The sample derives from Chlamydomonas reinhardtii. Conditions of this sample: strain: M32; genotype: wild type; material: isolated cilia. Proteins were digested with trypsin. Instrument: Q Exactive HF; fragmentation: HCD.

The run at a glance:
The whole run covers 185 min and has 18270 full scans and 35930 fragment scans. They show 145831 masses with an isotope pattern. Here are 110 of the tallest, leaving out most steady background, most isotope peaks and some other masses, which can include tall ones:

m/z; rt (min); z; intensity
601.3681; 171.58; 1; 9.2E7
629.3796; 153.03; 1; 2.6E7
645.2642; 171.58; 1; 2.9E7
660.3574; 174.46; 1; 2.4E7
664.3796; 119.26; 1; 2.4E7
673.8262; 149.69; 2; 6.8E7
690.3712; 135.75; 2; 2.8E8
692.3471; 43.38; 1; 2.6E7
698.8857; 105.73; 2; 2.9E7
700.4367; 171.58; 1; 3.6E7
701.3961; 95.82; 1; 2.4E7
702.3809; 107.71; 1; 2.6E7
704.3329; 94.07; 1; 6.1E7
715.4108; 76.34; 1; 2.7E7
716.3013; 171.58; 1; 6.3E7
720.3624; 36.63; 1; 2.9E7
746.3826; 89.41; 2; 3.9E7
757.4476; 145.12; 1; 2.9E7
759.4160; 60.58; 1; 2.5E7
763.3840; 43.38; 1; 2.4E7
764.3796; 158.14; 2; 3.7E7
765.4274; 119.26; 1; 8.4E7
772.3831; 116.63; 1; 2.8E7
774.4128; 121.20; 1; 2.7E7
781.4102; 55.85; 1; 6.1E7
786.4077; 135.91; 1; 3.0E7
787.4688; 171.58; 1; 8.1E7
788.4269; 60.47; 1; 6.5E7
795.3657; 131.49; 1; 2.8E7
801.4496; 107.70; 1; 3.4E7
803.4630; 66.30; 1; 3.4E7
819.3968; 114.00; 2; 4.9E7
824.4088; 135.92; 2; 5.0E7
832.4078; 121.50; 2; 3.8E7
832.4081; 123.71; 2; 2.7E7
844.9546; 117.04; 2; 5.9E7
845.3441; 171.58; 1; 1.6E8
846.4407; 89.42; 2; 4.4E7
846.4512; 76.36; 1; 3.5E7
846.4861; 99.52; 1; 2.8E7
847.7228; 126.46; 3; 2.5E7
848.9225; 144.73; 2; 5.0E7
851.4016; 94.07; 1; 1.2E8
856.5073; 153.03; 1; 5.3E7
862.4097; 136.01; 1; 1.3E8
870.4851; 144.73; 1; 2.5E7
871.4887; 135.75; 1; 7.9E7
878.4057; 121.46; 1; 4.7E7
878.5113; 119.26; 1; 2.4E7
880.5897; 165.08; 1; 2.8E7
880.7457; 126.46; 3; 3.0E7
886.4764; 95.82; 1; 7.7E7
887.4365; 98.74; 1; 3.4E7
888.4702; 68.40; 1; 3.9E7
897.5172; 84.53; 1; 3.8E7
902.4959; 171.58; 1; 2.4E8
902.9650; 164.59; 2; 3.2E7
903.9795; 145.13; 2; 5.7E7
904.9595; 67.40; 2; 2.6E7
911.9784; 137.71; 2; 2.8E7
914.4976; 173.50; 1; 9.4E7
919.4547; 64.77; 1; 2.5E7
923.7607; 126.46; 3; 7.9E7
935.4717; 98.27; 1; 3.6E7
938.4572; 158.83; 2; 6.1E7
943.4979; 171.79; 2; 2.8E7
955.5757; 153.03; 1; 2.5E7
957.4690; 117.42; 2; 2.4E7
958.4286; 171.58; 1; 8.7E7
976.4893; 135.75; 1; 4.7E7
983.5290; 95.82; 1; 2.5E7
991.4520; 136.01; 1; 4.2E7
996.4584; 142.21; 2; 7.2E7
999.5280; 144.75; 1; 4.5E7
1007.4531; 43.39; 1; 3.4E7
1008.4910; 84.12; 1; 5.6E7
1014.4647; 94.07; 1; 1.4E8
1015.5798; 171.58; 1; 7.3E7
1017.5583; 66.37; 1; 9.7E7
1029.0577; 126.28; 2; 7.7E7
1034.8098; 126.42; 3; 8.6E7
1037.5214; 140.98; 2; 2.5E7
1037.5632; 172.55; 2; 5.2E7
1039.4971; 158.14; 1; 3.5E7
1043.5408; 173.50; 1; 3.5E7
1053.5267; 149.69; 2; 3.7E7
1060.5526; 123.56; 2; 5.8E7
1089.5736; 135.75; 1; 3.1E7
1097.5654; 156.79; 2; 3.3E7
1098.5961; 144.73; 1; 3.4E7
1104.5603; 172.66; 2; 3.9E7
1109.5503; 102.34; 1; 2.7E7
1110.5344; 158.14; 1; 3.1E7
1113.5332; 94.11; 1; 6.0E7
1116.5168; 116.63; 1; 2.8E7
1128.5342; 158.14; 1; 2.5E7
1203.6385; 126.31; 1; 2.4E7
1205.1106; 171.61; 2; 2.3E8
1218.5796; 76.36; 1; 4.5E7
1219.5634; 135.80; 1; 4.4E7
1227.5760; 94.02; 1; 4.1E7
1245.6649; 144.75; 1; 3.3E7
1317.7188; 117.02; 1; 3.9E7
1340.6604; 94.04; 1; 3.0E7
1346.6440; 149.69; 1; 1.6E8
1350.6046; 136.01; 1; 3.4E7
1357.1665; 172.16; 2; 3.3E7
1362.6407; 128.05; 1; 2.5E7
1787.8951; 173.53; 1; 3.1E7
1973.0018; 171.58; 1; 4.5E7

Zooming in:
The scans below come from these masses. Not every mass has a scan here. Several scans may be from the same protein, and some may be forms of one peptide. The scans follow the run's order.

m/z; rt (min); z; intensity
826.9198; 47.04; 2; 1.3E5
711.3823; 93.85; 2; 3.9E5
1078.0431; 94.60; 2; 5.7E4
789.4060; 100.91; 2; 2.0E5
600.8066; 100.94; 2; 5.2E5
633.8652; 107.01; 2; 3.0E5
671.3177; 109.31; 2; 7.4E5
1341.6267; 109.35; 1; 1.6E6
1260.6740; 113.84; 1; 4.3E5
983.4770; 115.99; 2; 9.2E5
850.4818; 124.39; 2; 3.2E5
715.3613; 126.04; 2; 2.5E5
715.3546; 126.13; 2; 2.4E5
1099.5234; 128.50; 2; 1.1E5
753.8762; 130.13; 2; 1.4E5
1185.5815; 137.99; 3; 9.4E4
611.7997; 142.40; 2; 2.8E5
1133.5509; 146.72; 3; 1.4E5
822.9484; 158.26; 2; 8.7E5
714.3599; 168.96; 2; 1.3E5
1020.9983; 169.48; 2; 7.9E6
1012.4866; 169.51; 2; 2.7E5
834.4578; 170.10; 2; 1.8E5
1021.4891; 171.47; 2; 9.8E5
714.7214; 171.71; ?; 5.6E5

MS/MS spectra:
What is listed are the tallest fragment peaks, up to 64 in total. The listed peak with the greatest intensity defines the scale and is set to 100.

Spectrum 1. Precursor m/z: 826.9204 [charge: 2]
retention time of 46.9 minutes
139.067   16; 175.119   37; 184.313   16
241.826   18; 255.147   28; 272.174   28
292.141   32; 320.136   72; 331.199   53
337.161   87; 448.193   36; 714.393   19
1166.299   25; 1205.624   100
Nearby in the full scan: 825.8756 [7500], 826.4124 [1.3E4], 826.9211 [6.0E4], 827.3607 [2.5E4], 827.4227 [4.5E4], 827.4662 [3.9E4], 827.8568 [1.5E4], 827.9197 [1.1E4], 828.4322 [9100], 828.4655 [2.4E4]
Annotated peaks: 175.12: y1 +R; 272.17: y2 +P; 1205.62: y10; 320.14: b3 +(pyro)-QAH; 448.19: b4 +Q; 255.15: y2-NH3; 292.14: a3; 337.16: AHQ internal
Best candidate: (pyro)-QAHQPQQQQQPVPR, probability 90%
Protein: Uncharacterized protein (CHLRE_12g555378v5, A0A2K3D742)

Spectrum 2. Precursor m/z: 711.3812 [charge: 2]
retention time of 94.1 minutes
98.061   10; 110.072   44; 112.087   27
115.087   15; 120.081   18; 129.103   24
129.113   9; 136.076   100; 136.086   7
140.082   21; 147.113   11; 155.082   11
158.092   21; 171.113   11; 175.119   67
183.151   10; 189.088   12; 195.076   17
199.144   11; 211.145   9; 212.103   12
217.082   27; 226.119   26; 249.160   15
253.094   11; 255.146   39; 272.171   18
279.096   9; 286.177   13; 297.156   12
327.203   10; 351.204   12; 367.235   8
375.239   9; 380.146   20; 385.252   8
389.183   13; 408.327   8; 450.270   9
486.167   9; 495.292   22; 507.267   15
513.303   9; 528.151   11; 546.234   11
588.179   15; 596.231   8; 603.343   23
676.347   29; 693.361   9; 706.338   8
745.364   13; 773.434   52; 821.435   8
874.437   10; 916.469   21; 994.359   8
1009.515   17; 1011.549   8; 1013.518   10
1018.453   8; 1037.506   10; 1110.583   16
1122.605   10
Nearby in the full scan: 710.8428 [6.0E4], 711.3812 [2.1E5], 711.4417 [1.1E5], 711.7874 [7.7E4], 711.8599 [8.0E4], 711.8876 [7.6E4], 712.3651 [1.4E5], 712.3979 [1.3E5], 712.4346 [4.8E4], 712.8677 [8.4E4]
Annotated peaks: 175.12: y1 +R; 272.17: y2 +P; 385.25: y3 +L; 773.43: y6 +PQY; 603.34: y9^2 +YLR; 217.08: b2 +TD; 380.15: b3 +Y; 874.44: b7; 1037.51: b8 +Y; 158.09: y1-NH3; 255.15: y2-NH3; 513.30: y8-NH3^2; 189.09: a2; 1009.52: a8; 389.18: PQY internal; 112.09: Imm-R-NH3; 129.11: Imm-R; 136.08: Imm-Y
Best candidate: TDYLRPQYLPR, probability 99%
Protein: Uncharacterized protein (CHLRE_12g496100v5, A8JGP1)

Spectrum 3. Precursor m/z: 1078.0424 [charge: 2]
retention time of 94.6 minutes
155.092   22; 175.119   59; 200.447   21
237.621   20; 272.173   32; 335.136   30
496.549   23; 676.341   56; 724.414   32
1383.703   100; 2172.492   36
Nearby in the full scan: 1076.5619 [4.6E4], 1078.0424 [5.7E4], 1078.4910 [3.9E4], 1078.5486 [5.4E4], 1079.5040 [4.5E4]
Annotated peaks: 175.12: y1 +R; 272.17: y2 +P; 724.41: y6; 1383.70: y13; 335.14: NYG internal
Best candidate: VNYGIHSPGPGTYSPQLNPR isolated at M+1, probability 45%; alternatively VN(deam)YGIHSPGPGTYSPQLNPR, probability 10%
Protein: Uncharacterized protein (CHLRE_12g555378v5, A0A2K3D742), if the peptide is right

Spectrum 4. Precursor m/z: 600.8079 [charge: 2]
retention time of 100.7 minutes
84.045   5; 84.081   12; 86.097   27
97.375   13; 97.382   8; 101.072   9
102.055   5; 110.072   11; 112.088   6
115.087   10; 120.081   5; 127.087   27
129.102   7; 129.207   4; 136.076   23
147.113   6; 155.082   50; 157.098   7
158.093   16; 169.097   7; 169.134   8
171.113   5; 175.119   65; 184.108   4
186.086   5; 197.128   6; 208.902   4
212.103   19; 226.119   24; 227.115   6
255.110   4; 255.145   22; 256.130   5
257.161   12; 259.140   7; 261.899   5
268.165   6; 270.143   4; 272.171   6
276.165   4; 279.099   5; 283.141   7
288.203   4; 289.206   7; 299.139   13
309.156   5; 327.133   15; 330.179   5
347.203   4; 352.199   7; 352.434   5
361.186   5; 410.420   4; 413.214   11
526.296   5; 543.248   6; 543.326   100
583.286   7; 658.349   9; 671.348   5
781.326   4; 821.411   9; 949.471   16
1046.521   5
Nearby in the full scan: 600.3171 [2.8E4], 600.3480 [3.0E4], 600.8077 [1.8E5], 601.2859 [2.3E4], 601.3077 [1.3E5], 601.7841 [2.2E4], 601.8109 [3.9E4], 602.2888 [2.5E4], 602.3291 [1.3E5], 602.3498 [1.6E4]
Annotated peaks: 175.12: y1 +R; 276.17: y2 +T; 347.20: y3 +A; 543.33: y5 +PV; 658.35: y6 +D; 821.41: y7 +Y; 949.47: y9 +GA; 1046.52: y10 +P; 155.08: b2 +PG; 309.16: b4 +PG; 543.25: b6 +AY; 158.09: y1-NH3; 259.14: y2-NH3; 330.18: y3-NH3; 526.30: y5-NH3; 127.09: a2; 169.13: PV-CO internal; 171.11: VA internal; 197.13: PV internal; 212.10: GPG internal; 226.12: PGA internal; 268.17: PVA internal; 279.10: YD internal; 283.14: GPGA internal; 112.09: Imm-R-NH3; 136.08: Imm-Y
Best candidate: PGPGAYDPVATR, probability 99%
Protein: Uncharacterized protein (CHLRE_12g555378v5, A0A2K3D742)

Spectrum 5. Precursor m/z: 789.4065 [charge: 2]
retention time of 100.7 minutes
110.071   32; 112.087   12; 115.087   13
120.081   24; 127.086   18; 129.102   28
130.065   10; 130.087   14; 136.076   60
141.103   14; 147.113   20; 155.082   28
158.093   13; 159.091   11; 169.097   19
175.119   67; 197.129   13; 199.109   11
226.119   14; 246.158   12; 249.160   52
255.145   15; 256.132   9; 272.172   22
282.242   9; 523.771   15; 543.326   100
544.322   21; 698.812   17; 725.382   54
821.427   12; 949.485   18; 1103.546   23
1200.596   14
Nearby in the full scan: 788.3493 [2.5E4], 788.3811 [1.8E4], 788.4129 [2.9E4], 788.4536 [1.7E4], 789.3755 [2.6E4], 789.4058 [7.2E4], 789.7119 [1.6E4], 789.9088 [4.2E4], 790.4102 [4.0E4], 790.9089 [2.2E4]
Compared with scan 4, the neutral mass is about 377.20 Da heavier. The two peak together, so the shorter may have broken off the longer in the ion source. Shared peaks include that scan's y1, y5, y7 and y9.
Annotated peaks: 175.12: y1 +R; 543.33: y5; 821.43: y7 +YD; 949.49: y9 +GA; 523.77: y10^2 +P; 1103.55: y11 +G; 1200.60: y12 +P; 158.09: y1-NH3; 249.16: a2; 127.09: PG-CO internal; 155.08: PG internal; 197.13: PV internal; 199.11: TP internal; 226.12: PGA internal; 256.13: TPG internal; 112.09: Imm-R-NH3; 136.08: Imm-Y
Best candidate: LYTPGPGAYDPVATR, probability 99%
Protein: Uncharacterized protein (CHLRE_12g555378v5, A0A2K3D742)

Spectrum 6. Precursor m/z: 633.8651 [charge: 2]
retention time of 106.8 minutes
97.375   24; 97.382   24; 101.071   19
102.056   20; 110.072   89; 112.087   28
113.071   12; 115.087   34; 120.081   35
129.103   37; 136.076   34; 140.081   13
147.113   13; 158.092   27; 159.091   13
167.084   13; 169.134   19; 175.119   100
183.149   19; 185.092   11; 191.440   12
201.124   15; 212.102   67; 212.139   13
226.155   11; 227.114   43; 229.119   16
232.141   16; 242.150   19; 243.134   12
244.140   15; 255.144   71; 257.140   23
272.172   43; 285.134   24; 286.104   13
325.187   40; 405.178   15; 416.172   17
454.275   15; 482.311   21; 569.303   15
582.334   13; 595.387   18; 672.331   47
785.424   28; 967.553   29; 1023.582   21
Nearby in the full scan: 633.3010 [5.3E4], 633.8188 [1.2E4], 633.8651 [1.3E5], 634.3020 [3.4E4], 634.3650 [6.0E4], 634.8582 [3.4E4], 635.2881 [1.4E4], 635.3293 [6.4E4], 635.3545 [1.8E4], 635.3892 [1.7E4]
Annotated peaks: 175.12: y1 +R; 272.17: y2 +P; 482.31: y4 +PL; 595.39: y5 +L; 1023.58: y9; 244.14: b2 +SR; 672.33: b6; 158.09: y1-NH3; 255.14: y2-NH3; 227.11: b2-NH3; 102.06: Imm-E; 112.09: Imm-R-NH3
Best candidate: SREGLELPLPR, probability 99%
Protein: Uncharacterized protein (CHLRE_12g545850v5, A8IY81)

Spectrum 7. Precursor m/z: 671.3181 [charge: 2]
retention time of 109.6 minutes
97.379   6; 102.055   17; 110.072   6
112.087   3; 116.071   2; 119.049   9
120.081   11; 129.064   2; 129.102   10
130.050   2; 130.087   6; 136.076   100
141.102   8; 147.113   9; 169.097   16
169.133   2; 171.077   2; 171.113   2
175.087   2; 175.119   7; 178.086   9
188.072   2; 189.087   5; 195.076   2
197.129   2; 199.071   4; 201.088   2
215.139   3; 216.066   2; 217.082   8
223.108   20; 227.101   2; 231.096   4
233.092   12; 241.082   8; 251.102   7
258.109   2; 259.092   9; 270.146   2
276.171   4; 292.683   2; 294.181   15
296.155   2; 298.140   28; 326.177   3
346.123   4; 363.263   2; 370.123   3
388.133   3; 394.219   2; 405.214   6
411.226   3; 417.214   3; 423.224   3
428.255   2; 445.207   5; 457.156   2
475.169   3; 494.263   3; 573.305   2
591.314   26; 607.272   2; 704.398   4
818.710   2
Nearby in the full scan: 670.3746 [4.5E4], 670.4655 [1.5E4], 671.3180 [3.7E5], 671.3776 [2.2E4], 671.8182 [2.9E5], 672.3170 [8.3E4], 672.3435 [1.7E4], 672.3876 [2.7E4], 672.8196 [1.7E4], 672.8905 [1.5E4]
Annotated peaks: 147.11: y1 +K; 294.18: y2 +F; 423.22: y3 +E; 494.26: y4 +A; 591.31: y5 +P; 704.40: y6 +L; 251.10: b2 +YS; 129.10: y1-H2O; 130.09: y1-NH3; 276.17: y2-H2O; 405.21: y3-H2O; 573.31: y5-H2O; 233.09: b2-H2O; 223.11: a2; 141.10: PA-CO internal; 169.10: PA internal; 189.09: SE-CO internal; 199.07: SE-H2O internal; 201.09: AE internal; 217.08: SE internal; 231.10: EE-CO internal; 241.08: EE-H2O internal; 259.09: EE internal; 298.14: PAE internal; 346.12: SEE internal; 370.12: EEE-H2O internal; 388.13: EEE internal; 411.23: ELPA internal; 445.21: PAEF internal; 475.17: SEEE internal; 102.06: Imm-E; 120.08: Imm-F; 136.08: Imm-Y
Best candidate: YSEEELPAEFK, probability 99%
Protein: Cilia- and flagella-associated protein 20 (CFAP20, A8IU92)

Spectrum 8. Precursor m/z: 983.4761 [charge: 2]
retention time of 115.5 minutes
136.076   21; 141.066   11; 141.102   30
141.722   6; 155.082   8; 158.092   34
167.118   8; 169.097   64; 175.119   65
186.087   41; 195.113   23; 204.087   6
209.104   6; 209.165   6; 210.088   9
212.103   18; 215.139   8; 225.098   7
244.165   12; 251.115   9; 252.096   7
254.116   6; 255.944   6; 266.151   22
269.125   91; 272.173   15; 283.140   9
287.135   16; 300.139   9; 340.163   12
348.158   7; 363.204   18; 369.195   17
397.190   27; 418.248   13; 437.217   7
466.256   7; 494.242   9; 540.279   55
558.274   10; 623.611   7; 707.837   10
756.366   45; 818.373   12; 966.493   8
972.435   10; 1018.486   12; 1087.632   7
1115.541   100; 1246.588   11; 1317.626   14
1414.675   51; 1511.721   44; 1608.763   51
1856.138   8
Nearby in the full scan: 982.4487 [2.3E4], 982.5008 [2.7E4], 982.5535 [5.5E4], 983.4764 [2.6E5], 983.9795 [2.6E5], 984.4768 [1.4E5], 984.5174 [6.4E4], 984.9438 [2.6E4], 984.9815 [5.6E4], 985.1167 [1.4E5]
Annotated peaks: 175.12: y1 +R; 540.28: y4 +TTY; 818.37: y6 +YD; 1018.49: y8 +SI; 1115.54: y9 +P; 558.27: y9^2; 1246.59: y10 +M; 1317.63: y11 +A; 1414.68: y12 +P; 707.84: y12^2; 1511.72: y13 +P; 756.37: y13^2; 1608.76: y14 +P; 186.09: b2 +NA; 287.14: b3 +T; 269.13: b3-H2O; 340.16: b4-H2O; 437.22: b5-H2O; 158.09: a2; 141.10: AP-CO internal; 167.12: PP-CO internal; 169.10: AP internal; 195.11: PP internal; 266.15: APP internal; 300.14: PAM internal; 363.20: APPP internal; 397.19: PPAM internal; 494.24: PPPAM internal; 136.08: Imm-Y
Best candidate: NATAPPPAMPSIYDTTYR, probability 99%
Protein: Uncharacterized protein (CHLRE_12g545850v5, A8IY81)

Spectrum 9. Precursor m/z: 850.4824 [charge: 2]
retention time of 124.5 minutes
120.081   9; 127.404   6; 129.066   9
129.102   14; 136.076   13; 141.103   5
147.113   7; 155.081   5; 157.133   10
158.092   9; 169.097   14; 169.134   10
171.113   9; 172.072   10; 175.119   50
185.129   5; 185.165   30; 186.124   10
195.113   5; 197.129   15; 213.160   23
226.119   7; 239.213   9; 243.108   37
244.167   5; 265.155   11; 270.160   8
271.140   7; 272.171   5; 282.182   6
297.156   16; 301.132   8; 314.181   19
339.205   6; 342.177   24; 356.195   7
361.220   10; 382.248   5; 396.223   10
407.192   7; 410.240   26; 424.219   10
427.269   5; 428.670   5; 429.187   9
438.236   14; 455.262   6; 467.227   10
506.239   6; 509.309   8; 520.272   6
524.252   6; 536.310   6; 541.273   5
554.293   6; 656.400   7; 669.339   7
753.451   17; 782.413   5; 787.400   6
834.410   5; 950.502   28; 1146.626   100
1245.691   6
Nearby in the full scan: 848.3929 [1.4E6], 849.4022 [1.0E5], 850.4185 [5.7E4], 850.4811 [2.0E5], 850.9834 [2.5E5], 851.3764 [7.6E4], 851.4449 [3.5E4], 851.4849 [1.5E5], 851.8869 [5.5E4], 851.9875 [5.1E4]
Annotated peaks: 175.12: y1 +R; 541.27: y5; 782.41: y8 +LGA; 950.50: y10 +PA; 1146.63: y12 +PV; 1245.69: y13 +V; 213.16: b2 +LV; 455.26: b5 +AGN; 158.09: y1-NH3; 467.23: y4-NH3; 524.25: y5-NH3; 438.24: b5-NH3; 185.17: a2; 427.27: a5; 226.12: AGP internal; 243.11: AGN internal; 271.14: GNV internal; 282.18: PAL internal; 339.21: PALG internal; 342.18: VAGN internal; 410.24: NVPV internal
Best candidate: LVAGNVPVPALGAGPPDR, probability 90%
Protein: Uncharacterized protein (CHLRE_12g555378v5, A0A2K3D742)

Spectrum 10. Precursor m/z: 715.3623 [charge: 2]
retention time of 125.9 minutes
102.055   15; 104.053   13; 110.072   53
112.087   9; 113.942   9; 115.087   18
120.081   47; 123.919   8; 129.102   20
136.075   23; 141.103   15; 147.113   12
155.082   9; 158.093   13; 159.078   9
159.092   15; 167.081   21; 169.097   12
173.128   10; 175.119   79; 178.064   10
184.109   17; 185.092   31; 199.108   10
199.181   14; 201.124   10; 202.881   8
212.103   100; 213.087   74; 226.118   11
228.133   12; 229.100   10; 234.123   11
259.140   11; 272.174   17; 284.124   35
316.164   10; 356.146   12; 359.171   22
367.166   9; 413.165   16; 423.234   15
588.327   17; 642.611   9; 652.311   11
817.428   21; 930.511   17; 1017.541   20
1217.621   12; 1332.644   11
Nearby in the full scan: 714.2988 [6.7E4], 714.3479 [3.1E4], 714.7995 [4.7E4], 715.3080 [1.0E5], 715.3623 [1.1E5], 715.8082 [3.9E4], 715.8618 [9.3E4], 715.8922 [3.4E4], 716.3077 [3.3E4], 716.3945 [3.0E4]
Annotated peaks: 175.12: y1 +R; 588.33: y4 +HYL; 817.43: y6 +TQ; 930.51: y7 +I; 1017.54: y8 +S; 1217.62: y10 +AE; 1332.64: y11 +D; 213.09: b2 +PD; 284.12: b3 +A; 413.17: b4 +E; 158.09: y1-NH3; 185.09: a2; 173.13: SI-CO internal; 201.12: SI internal; 102.06: Imm-E; 110.07: Imm-H; 112.09: Imm-R-NH3; 136.08: Imm-Y
Best candidate: PDAESITQHYLR, probability 99%
Protein: Uncharacterized protein (CHLRE_12g555378v5, A0A2K3D742)

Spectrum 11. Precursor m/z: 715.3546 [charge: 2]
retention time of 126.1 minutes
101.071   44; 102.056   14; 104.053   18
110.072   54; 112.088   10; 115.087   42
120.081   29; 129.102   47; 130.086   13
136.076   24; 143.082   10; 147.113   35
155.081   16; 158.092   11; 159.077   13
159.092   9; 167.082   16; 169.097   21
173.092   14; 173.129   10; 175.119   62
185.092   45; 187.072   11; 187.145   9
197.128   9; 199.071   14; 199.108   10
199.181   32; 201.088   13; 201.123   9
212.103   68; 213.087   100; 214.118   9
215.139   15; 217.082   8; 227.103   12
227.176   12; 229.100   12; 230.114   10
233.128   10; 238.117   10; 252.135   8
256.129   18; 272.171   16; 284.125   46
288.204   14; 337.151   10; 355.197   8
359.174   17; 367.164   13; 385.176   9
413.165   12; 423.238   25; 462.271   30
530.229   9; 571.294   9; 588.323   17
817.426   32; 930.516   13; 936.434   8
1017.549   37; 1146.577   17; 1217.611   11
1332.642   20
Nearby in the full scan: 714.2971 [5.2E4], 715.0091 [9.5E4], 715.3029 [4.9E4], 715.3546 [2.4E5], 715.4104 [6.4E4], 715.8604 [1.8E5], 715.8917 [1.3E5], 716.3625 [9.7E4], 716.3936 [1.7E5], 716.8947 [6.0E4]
The same precursor as scan 10 and at about the same time. Shared peaks include scan 10's b4, y1, y4, y6, y7, y8, y10 and y11.
Annotated peaks: 175.12: y1 +R; 288.20: y2 +L; 588.32: y4 +HY; 817.43: y6 +TQ; 930.52: y7 +I; 1017.55: y8 +S; 1146.58: y9 +E; 1217.61: y10 +A; 1332.64: y11 +D; 213.09: b2 +PD; 284.13: b3 +A; 413.17: b4 +E; 158.09: y1-NH3; 571.29: y4-NH3; 185.09: a2; 256.13: a3; 159.08: DA-CO internal; 173.09: AE-CO internal; 173.13: SI-CO internal; 187.07: DA internal; 187.15: IT-CO internal; 197.13: IT-H2O internal; 199.07: ES-H2O internal; 201.09: AE internal; 201.12: SI internal; 212.10: TQ-H2O internal; 215.14: IT internal; 217.08: ES internal; 230.11: TQ internal; 101.07: Imm-Q; 102.06: Imm-E; 110.07: Imm-H; 112.09: Imm-R-NH3; 136.08: Imm-Y
Best candidate: PDAESITQHYLR, probability 99%
Protein: Uncharacterized protein (CHLRE_12g555378v5, A0A2K3D742)

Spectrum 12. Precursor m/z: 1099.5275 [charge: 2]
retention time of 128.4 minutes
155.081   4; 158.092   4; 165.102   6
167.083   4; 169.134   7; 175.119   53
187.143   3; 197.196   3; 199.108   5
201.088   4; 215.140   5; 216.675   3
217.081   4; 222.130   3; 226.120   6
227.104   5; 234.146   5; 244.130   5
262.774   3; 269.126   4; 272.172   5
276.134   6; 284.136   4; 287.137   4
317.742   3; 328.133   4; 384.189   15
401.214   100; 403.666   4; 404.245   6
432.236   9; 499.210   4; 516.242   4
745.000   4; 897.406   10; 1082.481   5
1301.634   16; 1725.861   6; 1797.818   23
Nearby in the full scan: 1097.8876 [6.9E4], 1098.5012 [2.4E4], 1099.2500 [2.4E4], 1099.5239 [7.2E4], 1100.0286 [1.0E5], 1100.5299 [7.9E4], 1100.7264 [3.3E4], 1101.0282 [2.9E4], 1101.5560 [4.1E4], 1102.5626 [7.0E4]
Annotated peaks: 175.12: y1 +R; 401.21: y3 +PE; 516.24: y4 +D; 897.41: y7 +AFY; 276.13: b2 +FQ; 432.24: b3 +R; 1301.63: b11; 1797.82: b15; 158.09: y1-NH3; 287.14: y2-NH3; 384.19: y3-NH3; 499.21: y4-NH3; 404.25: a3; 199.11: PE-CO internal; 217.08: TD internal; 227.10: PE internal
Best candidate: FQRPWSSPVTDAFYDPER, probability 90%
Protein: Uncharacterized protein (CHLRE_12g496100v5, A8JGP1)

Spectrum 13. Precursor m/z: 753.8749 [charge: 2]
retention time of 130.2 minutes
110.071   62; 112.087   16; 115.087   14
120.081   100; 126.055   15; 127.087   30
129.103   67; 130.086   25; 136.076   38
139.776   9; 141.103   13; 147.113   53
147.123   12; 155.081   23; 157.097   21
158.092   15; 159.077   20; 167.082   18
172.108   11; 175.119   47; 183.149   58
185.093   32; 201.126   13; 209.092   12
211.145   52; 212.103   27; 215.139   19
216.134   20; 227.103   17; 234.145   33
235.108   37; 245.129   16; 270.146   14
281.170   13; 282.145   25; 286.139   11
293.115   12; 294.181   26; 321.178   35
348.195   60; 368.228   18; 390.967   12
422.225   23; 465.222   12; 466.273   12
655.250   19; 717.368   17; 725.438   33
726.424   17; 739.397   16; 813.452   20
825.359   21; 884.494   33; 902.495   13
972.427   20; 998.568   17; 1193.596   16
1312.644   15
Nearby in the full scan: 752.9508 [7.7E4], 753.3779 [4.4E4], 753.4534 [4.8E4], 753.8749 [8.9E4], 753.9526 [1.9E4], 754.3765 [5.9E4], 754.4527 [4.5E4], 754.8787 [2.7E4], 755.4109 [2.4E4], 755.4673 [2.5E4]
Annotated peaks: 147.11: y1 +K; 234.15: y2 +S; 321.18: y3 +S; 422.23: y4 +T; 739.40: y7 +GFI; 1312.64: y12; 282.15: b3 +PPS; 655.25: b6 +EED; 825.36: b8 +LG; 972.43: b9 +F; 129.10: y1-H2O; 130.09: y1-NH3; 216.13: y2-H2O; 286.14: DLG internal; 120.08: Imm-F
Best candidate: PPSEEDLGFITSSK, probability 99%
Protein: Mitogen-activated protein kinase (CHLRE_12g508900v5, A8IKD6)

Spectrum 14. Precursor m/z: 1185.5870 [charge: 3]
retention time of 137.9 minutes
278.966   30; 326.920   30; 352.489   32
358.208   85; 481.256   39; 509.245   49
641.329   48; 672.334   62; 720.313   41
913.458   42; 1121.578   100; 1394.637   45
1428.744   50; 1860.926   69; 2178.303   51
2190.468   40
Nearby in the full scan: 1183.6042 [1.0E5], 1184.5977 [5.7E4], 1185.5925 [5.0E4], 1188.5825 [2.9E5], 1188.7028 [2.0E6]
Annotated peaks: 358.21: y3 +PNK; 641.33: y6 +PAD; 672.33: b6; 1428.74: b13
Best candidate: RITDADIQSSVLEIM(ox)GQNVSTTYITC(cam)PADPNK isolated at M+1, probability 55%
Protein: Cilia- and flagella-associated protein 20 (CFAP20, A8IU92), if the peptide is right

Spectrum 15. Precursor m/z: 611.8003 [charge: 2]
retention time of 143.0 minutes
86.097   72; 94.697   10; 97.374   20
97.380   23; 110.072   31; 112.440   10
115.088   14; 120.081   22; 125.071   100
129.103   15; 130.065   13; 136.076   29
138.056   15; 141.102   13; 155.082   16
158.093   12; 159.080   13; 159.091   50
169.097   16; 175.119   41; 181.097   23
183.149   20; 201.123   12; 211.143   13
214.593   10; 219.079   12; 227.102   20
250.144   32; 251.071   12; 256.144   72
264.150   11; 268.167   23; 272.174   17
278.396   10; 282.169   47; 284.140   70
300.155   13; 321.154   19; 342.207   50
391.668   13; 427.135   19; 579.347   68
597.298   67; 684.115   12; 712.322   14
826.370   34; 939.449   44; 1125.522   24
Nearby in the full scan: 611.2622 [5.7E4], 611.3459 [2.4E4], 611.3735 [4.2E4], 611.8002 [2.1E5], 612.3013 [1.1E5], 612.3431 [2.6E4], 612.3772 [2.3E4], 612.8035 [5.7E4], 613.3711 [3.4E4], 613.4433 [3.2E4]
Annotated peaks: 175.12: y1 +R; 597.30: y5; 712.32: y6 +D; 826.37: y7 +N; 939.45: y8 +L; 1125.52: y9 +W; 284.14: b2 +PW; 158.09: y1-NH3; 321.15: y2-NH3; 256.14: a2; 86.10: Imm-L/I; 136.08: Imm-Y; 159.09: Imm-W
Best candidate: PWLNDGTTYR, probability 99%
Protein: Uncharacterized protein (CHLRE_12g545850v5, A8IY81)

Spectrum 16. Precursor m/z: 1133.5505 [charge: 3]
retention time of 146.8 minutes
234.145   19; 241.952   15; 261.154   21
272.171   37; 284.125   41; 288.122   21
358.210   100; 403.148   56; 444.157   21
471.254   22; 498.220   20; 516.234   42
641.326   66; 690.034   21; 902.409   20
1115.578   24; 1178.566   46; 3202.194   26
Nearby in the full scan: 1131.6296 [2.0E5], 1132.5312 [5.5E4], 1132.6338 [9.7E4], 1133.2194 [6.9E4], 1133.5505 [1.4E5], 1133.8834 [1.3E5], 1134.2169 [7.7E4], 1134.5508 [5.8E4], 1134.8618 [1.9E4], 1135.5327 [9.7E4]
Annotated peaks: 261.15: y2 +NK; 358.21: y3 +P; 641.33: y6 +PAD; 902.41: y8 +TC(cam); 1178.57: y10 +YI; 516.23: b5; 498.22: b5-H2O; 284.13: PAD internal; 288.12: TDA internal; 403.15: TDAD internal; 444.16: C(cam)PAD internal
Best candidate: ITDADIQSSVLEIM(ox)GQNVSTTYITC(cam)PADPNK isolated at M+1, probability 50%; alternatively ITDADIQSSVLEIM(ox)GQN(deam)VSTTYITC(cam)PADPNK, probability 5%
Protein: Cilia- and flagella-associated protein 20 (CFAP20, A8IU92), if the peptide is right

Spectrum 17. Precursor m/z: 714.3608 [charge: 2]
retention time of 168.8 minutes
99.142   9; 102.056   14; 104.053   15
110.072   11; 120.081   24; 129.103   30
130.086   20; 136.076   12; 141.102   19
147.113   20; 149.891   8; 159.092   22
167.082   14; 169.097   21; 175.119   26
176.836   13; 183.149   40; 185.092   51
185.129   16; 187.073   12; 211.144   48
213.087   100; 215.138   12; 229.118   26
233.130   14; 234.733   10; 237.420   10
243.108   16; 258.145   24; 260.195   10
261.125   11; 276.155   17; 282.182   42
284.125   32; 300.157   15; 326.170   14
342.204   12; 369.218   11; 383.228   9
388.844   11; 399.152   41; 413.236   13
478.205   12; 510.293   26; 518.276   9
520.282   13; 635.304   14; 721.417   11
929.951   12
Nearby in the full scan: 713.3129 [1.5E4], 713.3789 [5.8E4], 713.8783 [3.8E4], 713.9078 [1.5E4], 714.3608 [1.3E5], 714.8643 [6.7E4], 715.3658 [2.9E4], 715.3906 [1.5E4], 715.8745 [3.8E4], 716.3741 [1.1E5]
Annotated peaks: 147.11: y1 +K; 276.16: y2 +E; 520.28: y4 +LM; 635.30: y5 +D; 213.09: b2 +PD; 284.13: b3 +A; 399.15: b4 +D; 129.10: y1-H2O; 130.09: y1-NH3; 258.15: y2-H2O; 185.09: a2; 282.18: PLA internal; 300.16: AID internal; 326.17: DPL internal; 342.20: IDL internal; 510.29: PLAID internal; 102.06: Imm-E; 104.05: Imm-M
Best candidate: PDADPLAIDLMEK, probability 99%
Protein: Mitogen-activated protein kinase (CHLRE_12g508900v5, A8IKD6)

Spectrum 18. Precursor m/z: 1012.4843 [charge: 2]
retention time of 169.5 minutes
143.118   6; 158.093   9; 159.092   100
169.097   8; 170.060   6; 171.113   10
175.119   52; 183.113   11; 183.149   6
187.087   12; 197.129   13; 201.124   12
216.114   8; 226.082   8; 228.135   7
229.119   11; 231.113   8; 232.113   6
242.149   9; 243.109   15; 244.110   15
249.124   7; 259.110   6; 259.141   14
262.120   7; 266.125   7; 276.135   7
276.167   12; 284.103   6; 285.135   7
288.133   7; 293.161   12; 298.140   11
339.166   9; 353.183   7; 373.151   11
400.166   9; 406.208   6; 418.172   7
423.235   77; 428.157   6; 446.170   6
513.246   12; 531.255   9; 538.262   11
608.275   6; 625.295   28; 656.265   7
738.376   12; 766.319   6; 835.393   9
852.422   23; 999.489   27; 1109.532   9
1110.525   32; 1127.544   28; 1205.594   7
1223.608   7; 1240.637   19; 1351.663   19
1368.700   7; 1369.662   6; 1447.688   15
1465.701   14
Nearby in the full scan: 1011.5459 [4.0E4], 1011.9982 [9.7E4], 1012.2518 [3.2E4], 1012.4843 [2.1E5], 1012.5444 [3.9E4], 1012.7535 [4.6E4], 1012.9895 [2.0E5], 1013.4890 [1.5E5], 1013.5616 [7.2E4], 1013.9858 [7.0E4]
Annotated peaks: 175.12: y1 +R; 276.17: y2 +T; 423.24: y3 +F; 538.26: y4 +D; 625.30: y5 +S; 738.38: y6 +L; 852.42: y7 +N; 999.49: y8 +F; 1127.54: y9 +Q; 1240.64: y10 +I; 1368.70: y11 +Q; 1465.70: y12 +N(-nh3); 229.12: b2 +LD; 656.27: b6; 158.09: y1-NH3; 259.14: y2-NH3; 406.21: y3-NH3; 608.28: y5-NH3; 835.39: y7-NH3; 1109.53: y9-H2O; 1110.53: y9-NH3; 1223.61: y10-NH3; 1351.66: y11-NH3; 1447.69: y12-H2O; 298.14: b3-H2O; 766.32: b7-H2O; 201.12: a2; 216.11: GW-CO internal; 226.08: N(-nh3)Q internal; 228.14: NL internal; 231.11: FT-H2O internal; 242.15: QI internal; 244.11: GW internal; 249.12: FT internal; 262.12: FN internal; 276.14: QF internal; 284.10: WN(-nh3) internal; 339.17: N(-nh3)QI internal; 428.16: SGWN(-nh3) internal; 446.17: DSGW internal; 159.09: Imm-W
Best candidate: LDSGWN(-nh3)QIQFNLSDFTR, probability 60%; alternatively LDSGWNQ(-nh3)IQFNLSDFTR, probability 10%
Protein: Cilia- and flagella-associated protein 20 (CFAP20, A8IU92), if the peptide is right

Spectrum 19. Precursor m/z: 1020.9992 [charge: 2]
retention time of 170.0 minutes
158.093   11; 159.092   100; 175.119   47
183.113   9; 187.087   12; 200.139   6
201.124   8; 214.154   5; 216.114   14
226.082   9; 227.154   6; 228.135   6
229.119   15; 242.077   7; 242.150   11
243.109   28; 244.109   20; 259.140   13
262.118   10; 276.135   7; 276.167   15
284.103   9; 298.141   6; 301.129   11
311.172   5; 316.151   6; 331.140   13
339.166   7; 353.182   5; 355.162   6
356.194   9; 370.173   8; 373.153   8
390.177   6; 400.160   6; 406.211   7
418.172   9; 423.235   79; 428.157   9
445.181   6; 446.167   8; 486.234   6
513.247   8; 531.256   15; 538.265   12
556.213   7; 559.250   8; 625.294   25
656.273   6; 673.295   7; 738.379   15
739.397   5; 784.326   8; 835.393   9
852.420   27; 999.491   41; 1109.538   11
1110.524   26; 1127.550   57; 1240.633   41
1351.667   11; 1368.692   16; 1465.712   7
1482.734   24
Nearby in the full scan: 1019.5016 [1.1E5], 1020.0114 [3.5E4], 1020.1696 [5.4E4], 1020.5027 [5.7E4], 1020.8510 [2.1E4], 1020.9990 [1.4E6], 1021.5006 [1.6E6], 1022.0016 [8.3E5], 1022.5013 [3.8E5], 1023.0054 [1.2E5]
Annotated peaks: 175.12: y1 +R; 276.17: y2 +T; 423.24: y3 +F; 538.27: y4 +D; 625.29: y5 +S; 738.38: y6 +L; 852.42: y7 +N; 999.49: y8 +F; 1127.55: y9 +Q; 1240.63: y10 +I; 1368.69: y11 +Q; 1482.73: y12 +N; 229.12: b2 +LD; 316.15: b3 +S; 559.25: b5 +GW; 673.30: b6 +N; 158.09: y1-NH3; 259.14: y2-NH3; 406.21: y3-NH3; 835.39: y7-NH3; 1109.54: y9-H2O; 1110.52: y9-NH3; 1351.67: y11-NH3; 1465.71: y12-NH3; 298.14: b3-H2O; 355.16: b4-H2O; 656.27: b6-NH3; 784.33: b7-NH3; 201.12: a2; 531.26: a5; 200.14: NL-CO internal; 214.15: QI-CO internal; 216.11: GW-CO internal; 228.14: NL internal; 242.15: QI internal; 243.11: NQ internal; 244.11: GW internal; 262.12: FN internal; 276.14: QF internal; 301.13: WN internal; 331.14: SGW internal; 356.19: NQI internal; 390.18: QFN internal; 445.18: SGWN internal; 446.17: DSGW internal; 159.09: Imm-W
Best candidate: LDSGWNQIQFNLSDFTR, probability 99%
Protein: Cilia- and flagella-associated protein 20 (CFAP20, A8IU92)

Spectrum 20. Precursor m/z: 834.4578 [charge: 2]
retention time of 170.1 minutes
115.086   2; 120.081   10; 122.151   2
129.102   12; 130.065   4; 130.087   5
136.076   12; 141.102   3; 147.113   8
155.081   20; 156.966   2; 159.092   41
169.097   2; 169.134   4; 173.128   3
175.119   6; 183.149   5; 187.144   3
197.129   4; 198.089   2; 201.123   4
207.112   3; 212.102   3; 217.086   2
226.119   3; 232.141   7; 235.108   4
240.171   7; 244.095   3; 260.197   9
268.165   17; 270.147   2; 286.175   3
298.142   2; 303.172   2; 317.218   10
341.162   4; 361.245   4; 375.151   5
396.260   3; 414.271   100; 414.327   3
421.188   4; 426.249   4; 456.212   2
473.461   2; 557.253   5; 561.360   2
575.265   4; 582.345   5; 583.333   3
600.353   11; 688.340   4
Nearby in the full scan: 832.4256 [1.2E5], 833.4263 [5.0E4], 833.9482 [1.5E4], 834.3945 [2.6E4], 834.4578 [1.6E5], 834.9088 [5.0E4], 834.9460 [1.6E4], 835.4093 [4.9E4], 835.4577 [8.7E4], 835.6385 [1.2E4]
Annotated peaks: nothing assigned
Best candidate: unassigned

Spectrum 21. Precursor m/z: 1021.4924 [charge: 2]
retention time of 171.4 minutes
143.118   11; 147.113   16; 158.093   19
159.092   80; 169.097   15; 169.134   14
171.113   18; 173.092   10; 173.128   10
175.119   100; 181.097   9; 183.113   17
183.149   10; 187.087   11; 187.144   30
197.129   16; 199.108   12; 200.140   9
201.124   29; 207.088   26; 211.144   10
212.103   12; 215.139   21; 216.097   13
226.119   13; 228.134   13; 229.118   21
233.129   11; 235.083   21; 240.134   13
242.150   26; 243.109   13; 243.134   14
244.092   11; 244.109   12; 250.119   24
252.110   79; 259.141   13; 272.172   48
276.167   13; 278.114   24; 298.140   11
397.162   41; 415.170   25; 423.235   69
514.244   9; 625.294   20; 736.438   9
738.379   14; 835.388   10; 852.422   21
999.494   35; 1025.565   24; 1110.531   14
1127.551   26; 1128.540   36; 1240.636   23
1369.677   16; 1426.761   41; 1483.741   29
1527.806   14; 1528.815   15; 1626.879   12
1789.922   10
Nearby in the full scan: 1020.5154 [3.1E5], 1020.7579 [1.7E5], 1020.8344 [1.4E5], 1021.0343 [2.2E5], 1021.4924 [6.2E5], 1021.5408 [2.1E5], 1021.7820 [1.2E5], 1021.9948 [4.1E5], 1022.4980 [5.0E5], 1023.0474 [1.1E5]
Compared with scan 19, this peptide measures about 0.99 Da heavier. Shared peaks include that scan's y2, y3, y5, y6, y7, y8, y9 and y10. Moved by the same mass: scan 19's y11 to 1369.68.
Annotated peaks: 175.12: y1 +R; 276.17: y2 +T; 423.24: y3 +F; 625.29: y5 +SD; 738.38: y6 +L; 852.42: y7 +N; 999.49: y8 +F; 1127.55: y9 +Q; 1240.64: y10 +I; 1369.68: y11 +Q(deam); 229.12: b2 +LD; 158.09: y1-NH3; 259.14: y2-NH3; 1110.53: y9-NH3; 298.14: b3-H2O; 201.12: a2; 159.09: Imm-W
Best candidate: LDSGWNQ(deam)IQFNLSDFTR, probability 95%
Protein: Cilia- and flagella-associated protein 20 (CFAP20, A8IU92)

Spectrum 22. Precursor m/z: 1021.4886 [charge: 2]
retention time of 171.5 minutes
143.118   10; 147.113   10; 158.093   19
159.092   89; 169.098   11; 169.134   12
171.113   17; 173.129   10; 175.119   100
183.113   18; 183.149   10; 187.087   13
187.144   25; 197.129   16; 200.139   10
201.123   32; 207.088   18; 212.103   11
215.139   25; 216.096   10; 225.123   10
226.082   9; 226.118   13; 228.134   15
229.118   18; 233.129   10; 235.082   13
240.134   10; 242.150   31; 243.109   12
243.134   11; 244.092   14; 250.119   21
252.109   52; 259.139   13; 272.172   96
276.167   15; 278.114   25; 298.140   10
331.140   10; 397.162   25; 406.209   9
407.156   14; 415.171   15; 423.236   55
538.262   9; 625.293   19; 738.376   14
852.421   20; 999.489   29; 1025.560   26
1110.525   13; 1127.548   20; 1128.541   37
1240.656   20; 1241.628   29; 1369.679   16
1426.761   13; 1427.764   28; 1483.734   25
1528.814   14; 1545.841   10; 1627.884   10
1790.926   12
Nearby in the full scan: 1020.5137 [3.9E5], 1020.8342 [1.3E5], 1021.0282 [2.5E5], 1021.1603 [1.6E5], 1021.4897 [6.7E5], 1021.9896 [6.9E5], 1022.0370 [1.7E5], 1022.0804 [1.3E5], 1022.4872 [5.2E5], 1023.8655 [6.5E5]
Same precursor as scan 21 and at about the same time. A modification may sit on another residue here, which would move the fragments between the two sites. Recurring here: that scan's y1, y2, y3, y5, y6, y7, y8 and y11.
Annotated peaks: 175.12: y1 +R; 276.17: y2 +T; 423.24: y3 +F; 538.26: y4 +D; 625.29: y5 +S; 738.38: y6 +L; 852.42: y7 +N; 999.49: y8 +F; 1128.54: y9 +Q(deam); 1241.63: y10 +I; 1369.68: y11 +Q; 1483.73: y12 +N; 229.12: b2 +LD; 158.09: y1-NH3; 259.14: y2-NH3; 406.21: y3-NH3; 1110.53: y9-H2O; 298.14: b3-H2O; 201.12: a2; 200.14: NL-CO internal; 215.14: IQ(deam)-CO internal; 228.13: NL internal; 242.15: QI internal; 243.11: NQ internal; 243.13: IQ(deam) internal; 331.14: SGW internal; 159.09: Imm-W
Best candidate: LDSGWNQIQ(deam)FNLSDFTR, probability 90%; alternatively LDSGWNQ(deam)IQFNLSDFTR, probability 5%
Protein: Cilia- and flagella-associated protein 20 (CFAP20, A8IU92)

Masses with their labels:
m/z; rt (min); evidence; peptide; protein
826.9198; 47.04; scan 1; (pyro)-QAHQPQQQQQPVPR; Uncharacterized protein (A0A2K3D742)
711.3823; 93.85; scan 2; TDYLRPQYLPR; Uncharacterized protein (A8JGP1)
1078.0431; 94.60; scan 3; VNYGIHSPGPGTYSPQLNPR isolated at M+1 (only a guess); Uncharacterized protein (A0A2K3D742), if the peptide is right
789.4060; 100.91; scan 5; LYTPGPGAYDPVATR; Uncharacterized protein (A0A2K3D742)
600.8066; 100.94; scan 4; PGPGAYDPVATR; Uncharacterized protein (A0A2K3D742)
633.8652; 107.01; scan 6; SREGLELPLPR; Uncharacterized protein (A8IY81)
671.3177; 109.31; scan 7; YSEEELPAEFK; CFAP20
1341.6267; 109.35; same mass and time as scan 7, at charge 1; YSEEELPAEFK; CFAP20
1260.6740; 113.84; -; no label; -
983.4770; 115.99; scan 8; NATAPPPAMPSIYDTTYR; Uncharacterized protein (A8IY81)
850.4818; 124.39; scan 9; LVAGNVPVPALGAGPPDR; Uncharacterized protein (A0A2K3D742)
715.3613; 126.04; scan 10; PDAESITQHYLR; Uncharacterized protein (A0A2K3D742)
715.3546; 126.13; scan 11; PDAESITQHYLR; Uncharacterized protein (A0A2K3D742)
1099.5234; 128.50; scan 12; FQRPWSSPVTDAFYDPER; Uncharacterized protein (A8JGP1)
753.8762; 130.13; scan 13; PPSEEDLGFITSSK; Mitogen-activated protein kinase (A8IKD6)
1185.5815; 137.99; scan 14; RITDADIQSSVLEIM(ox)GQNVSTTYITC(cam)PADPNK isolated at M+1 (uncertain); CFAP20, if the peptide is right
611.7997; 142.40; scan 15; PWLNDGTTYR; Uncharacterized protein (A8IY81)
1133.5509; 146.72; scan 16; ITDADIQSSVLEIM(ox)GQNVSTTYITC(cam)PADPNK isolated at M+1 (uncertain); CFAP20, if the peptide is right
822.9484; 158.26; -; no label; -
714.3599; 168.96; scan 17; PDADPLAIDLMEK; Mitogen-activated protein kinase (A8IKD6)
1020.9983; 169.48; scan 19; LDSGWNQIQFNLSDFTR; CFAP20
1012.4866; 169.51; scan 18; LDSGWN(-nh3)QIQFNLSDFTR (uncertain); CFAP20, if the peptide is right
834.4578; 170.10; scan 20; no label; -
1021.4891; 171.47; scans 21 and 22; LDSGWNQ(deam)IQFNLSDFTR; CFAP20
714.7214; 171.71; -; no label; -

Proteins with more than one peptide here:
- Scans 1, 4, 5, 9, 10 and 11: 5 peptides of Uncharacterized protein (CHLRE_12g555378v5, A0A2K3D742). These scans cover residues 403-416, 426-437, 627-641 and 930-947 of its 958 residues. Scan 3 may belong here too.
- Scans 2 and 12: 2 peptides of Uncharacterized protein (CHLRE_12g496100v5, A8JGP1). These scans cover residues 88-105 and 260-270 of its 281 residues.
- Scans 6, 8 and 15: 3 peptides of Uncharacterized protein (CHLRE_12g545850v5, A8IY81). These scans cover residues 162-179, 203-212 and 263-273 of its 391 residues.
- Scans 7, 19, 21 and 22: 2 peptides of Cilia- and flagella-associated protein 20 (CFAP20, A8IU92). These scans cover residues 125-141 and 172-182 of its 190 residues. Scans 14, 16 and 18 may belong here too.
- Scans 13 and 17: 2 peptides of Mitogen-activated protein kinase (CHLRE_12g508900v5, A8IKD6). These scans cover residues 263-276 and 297-309 of its 375 residues.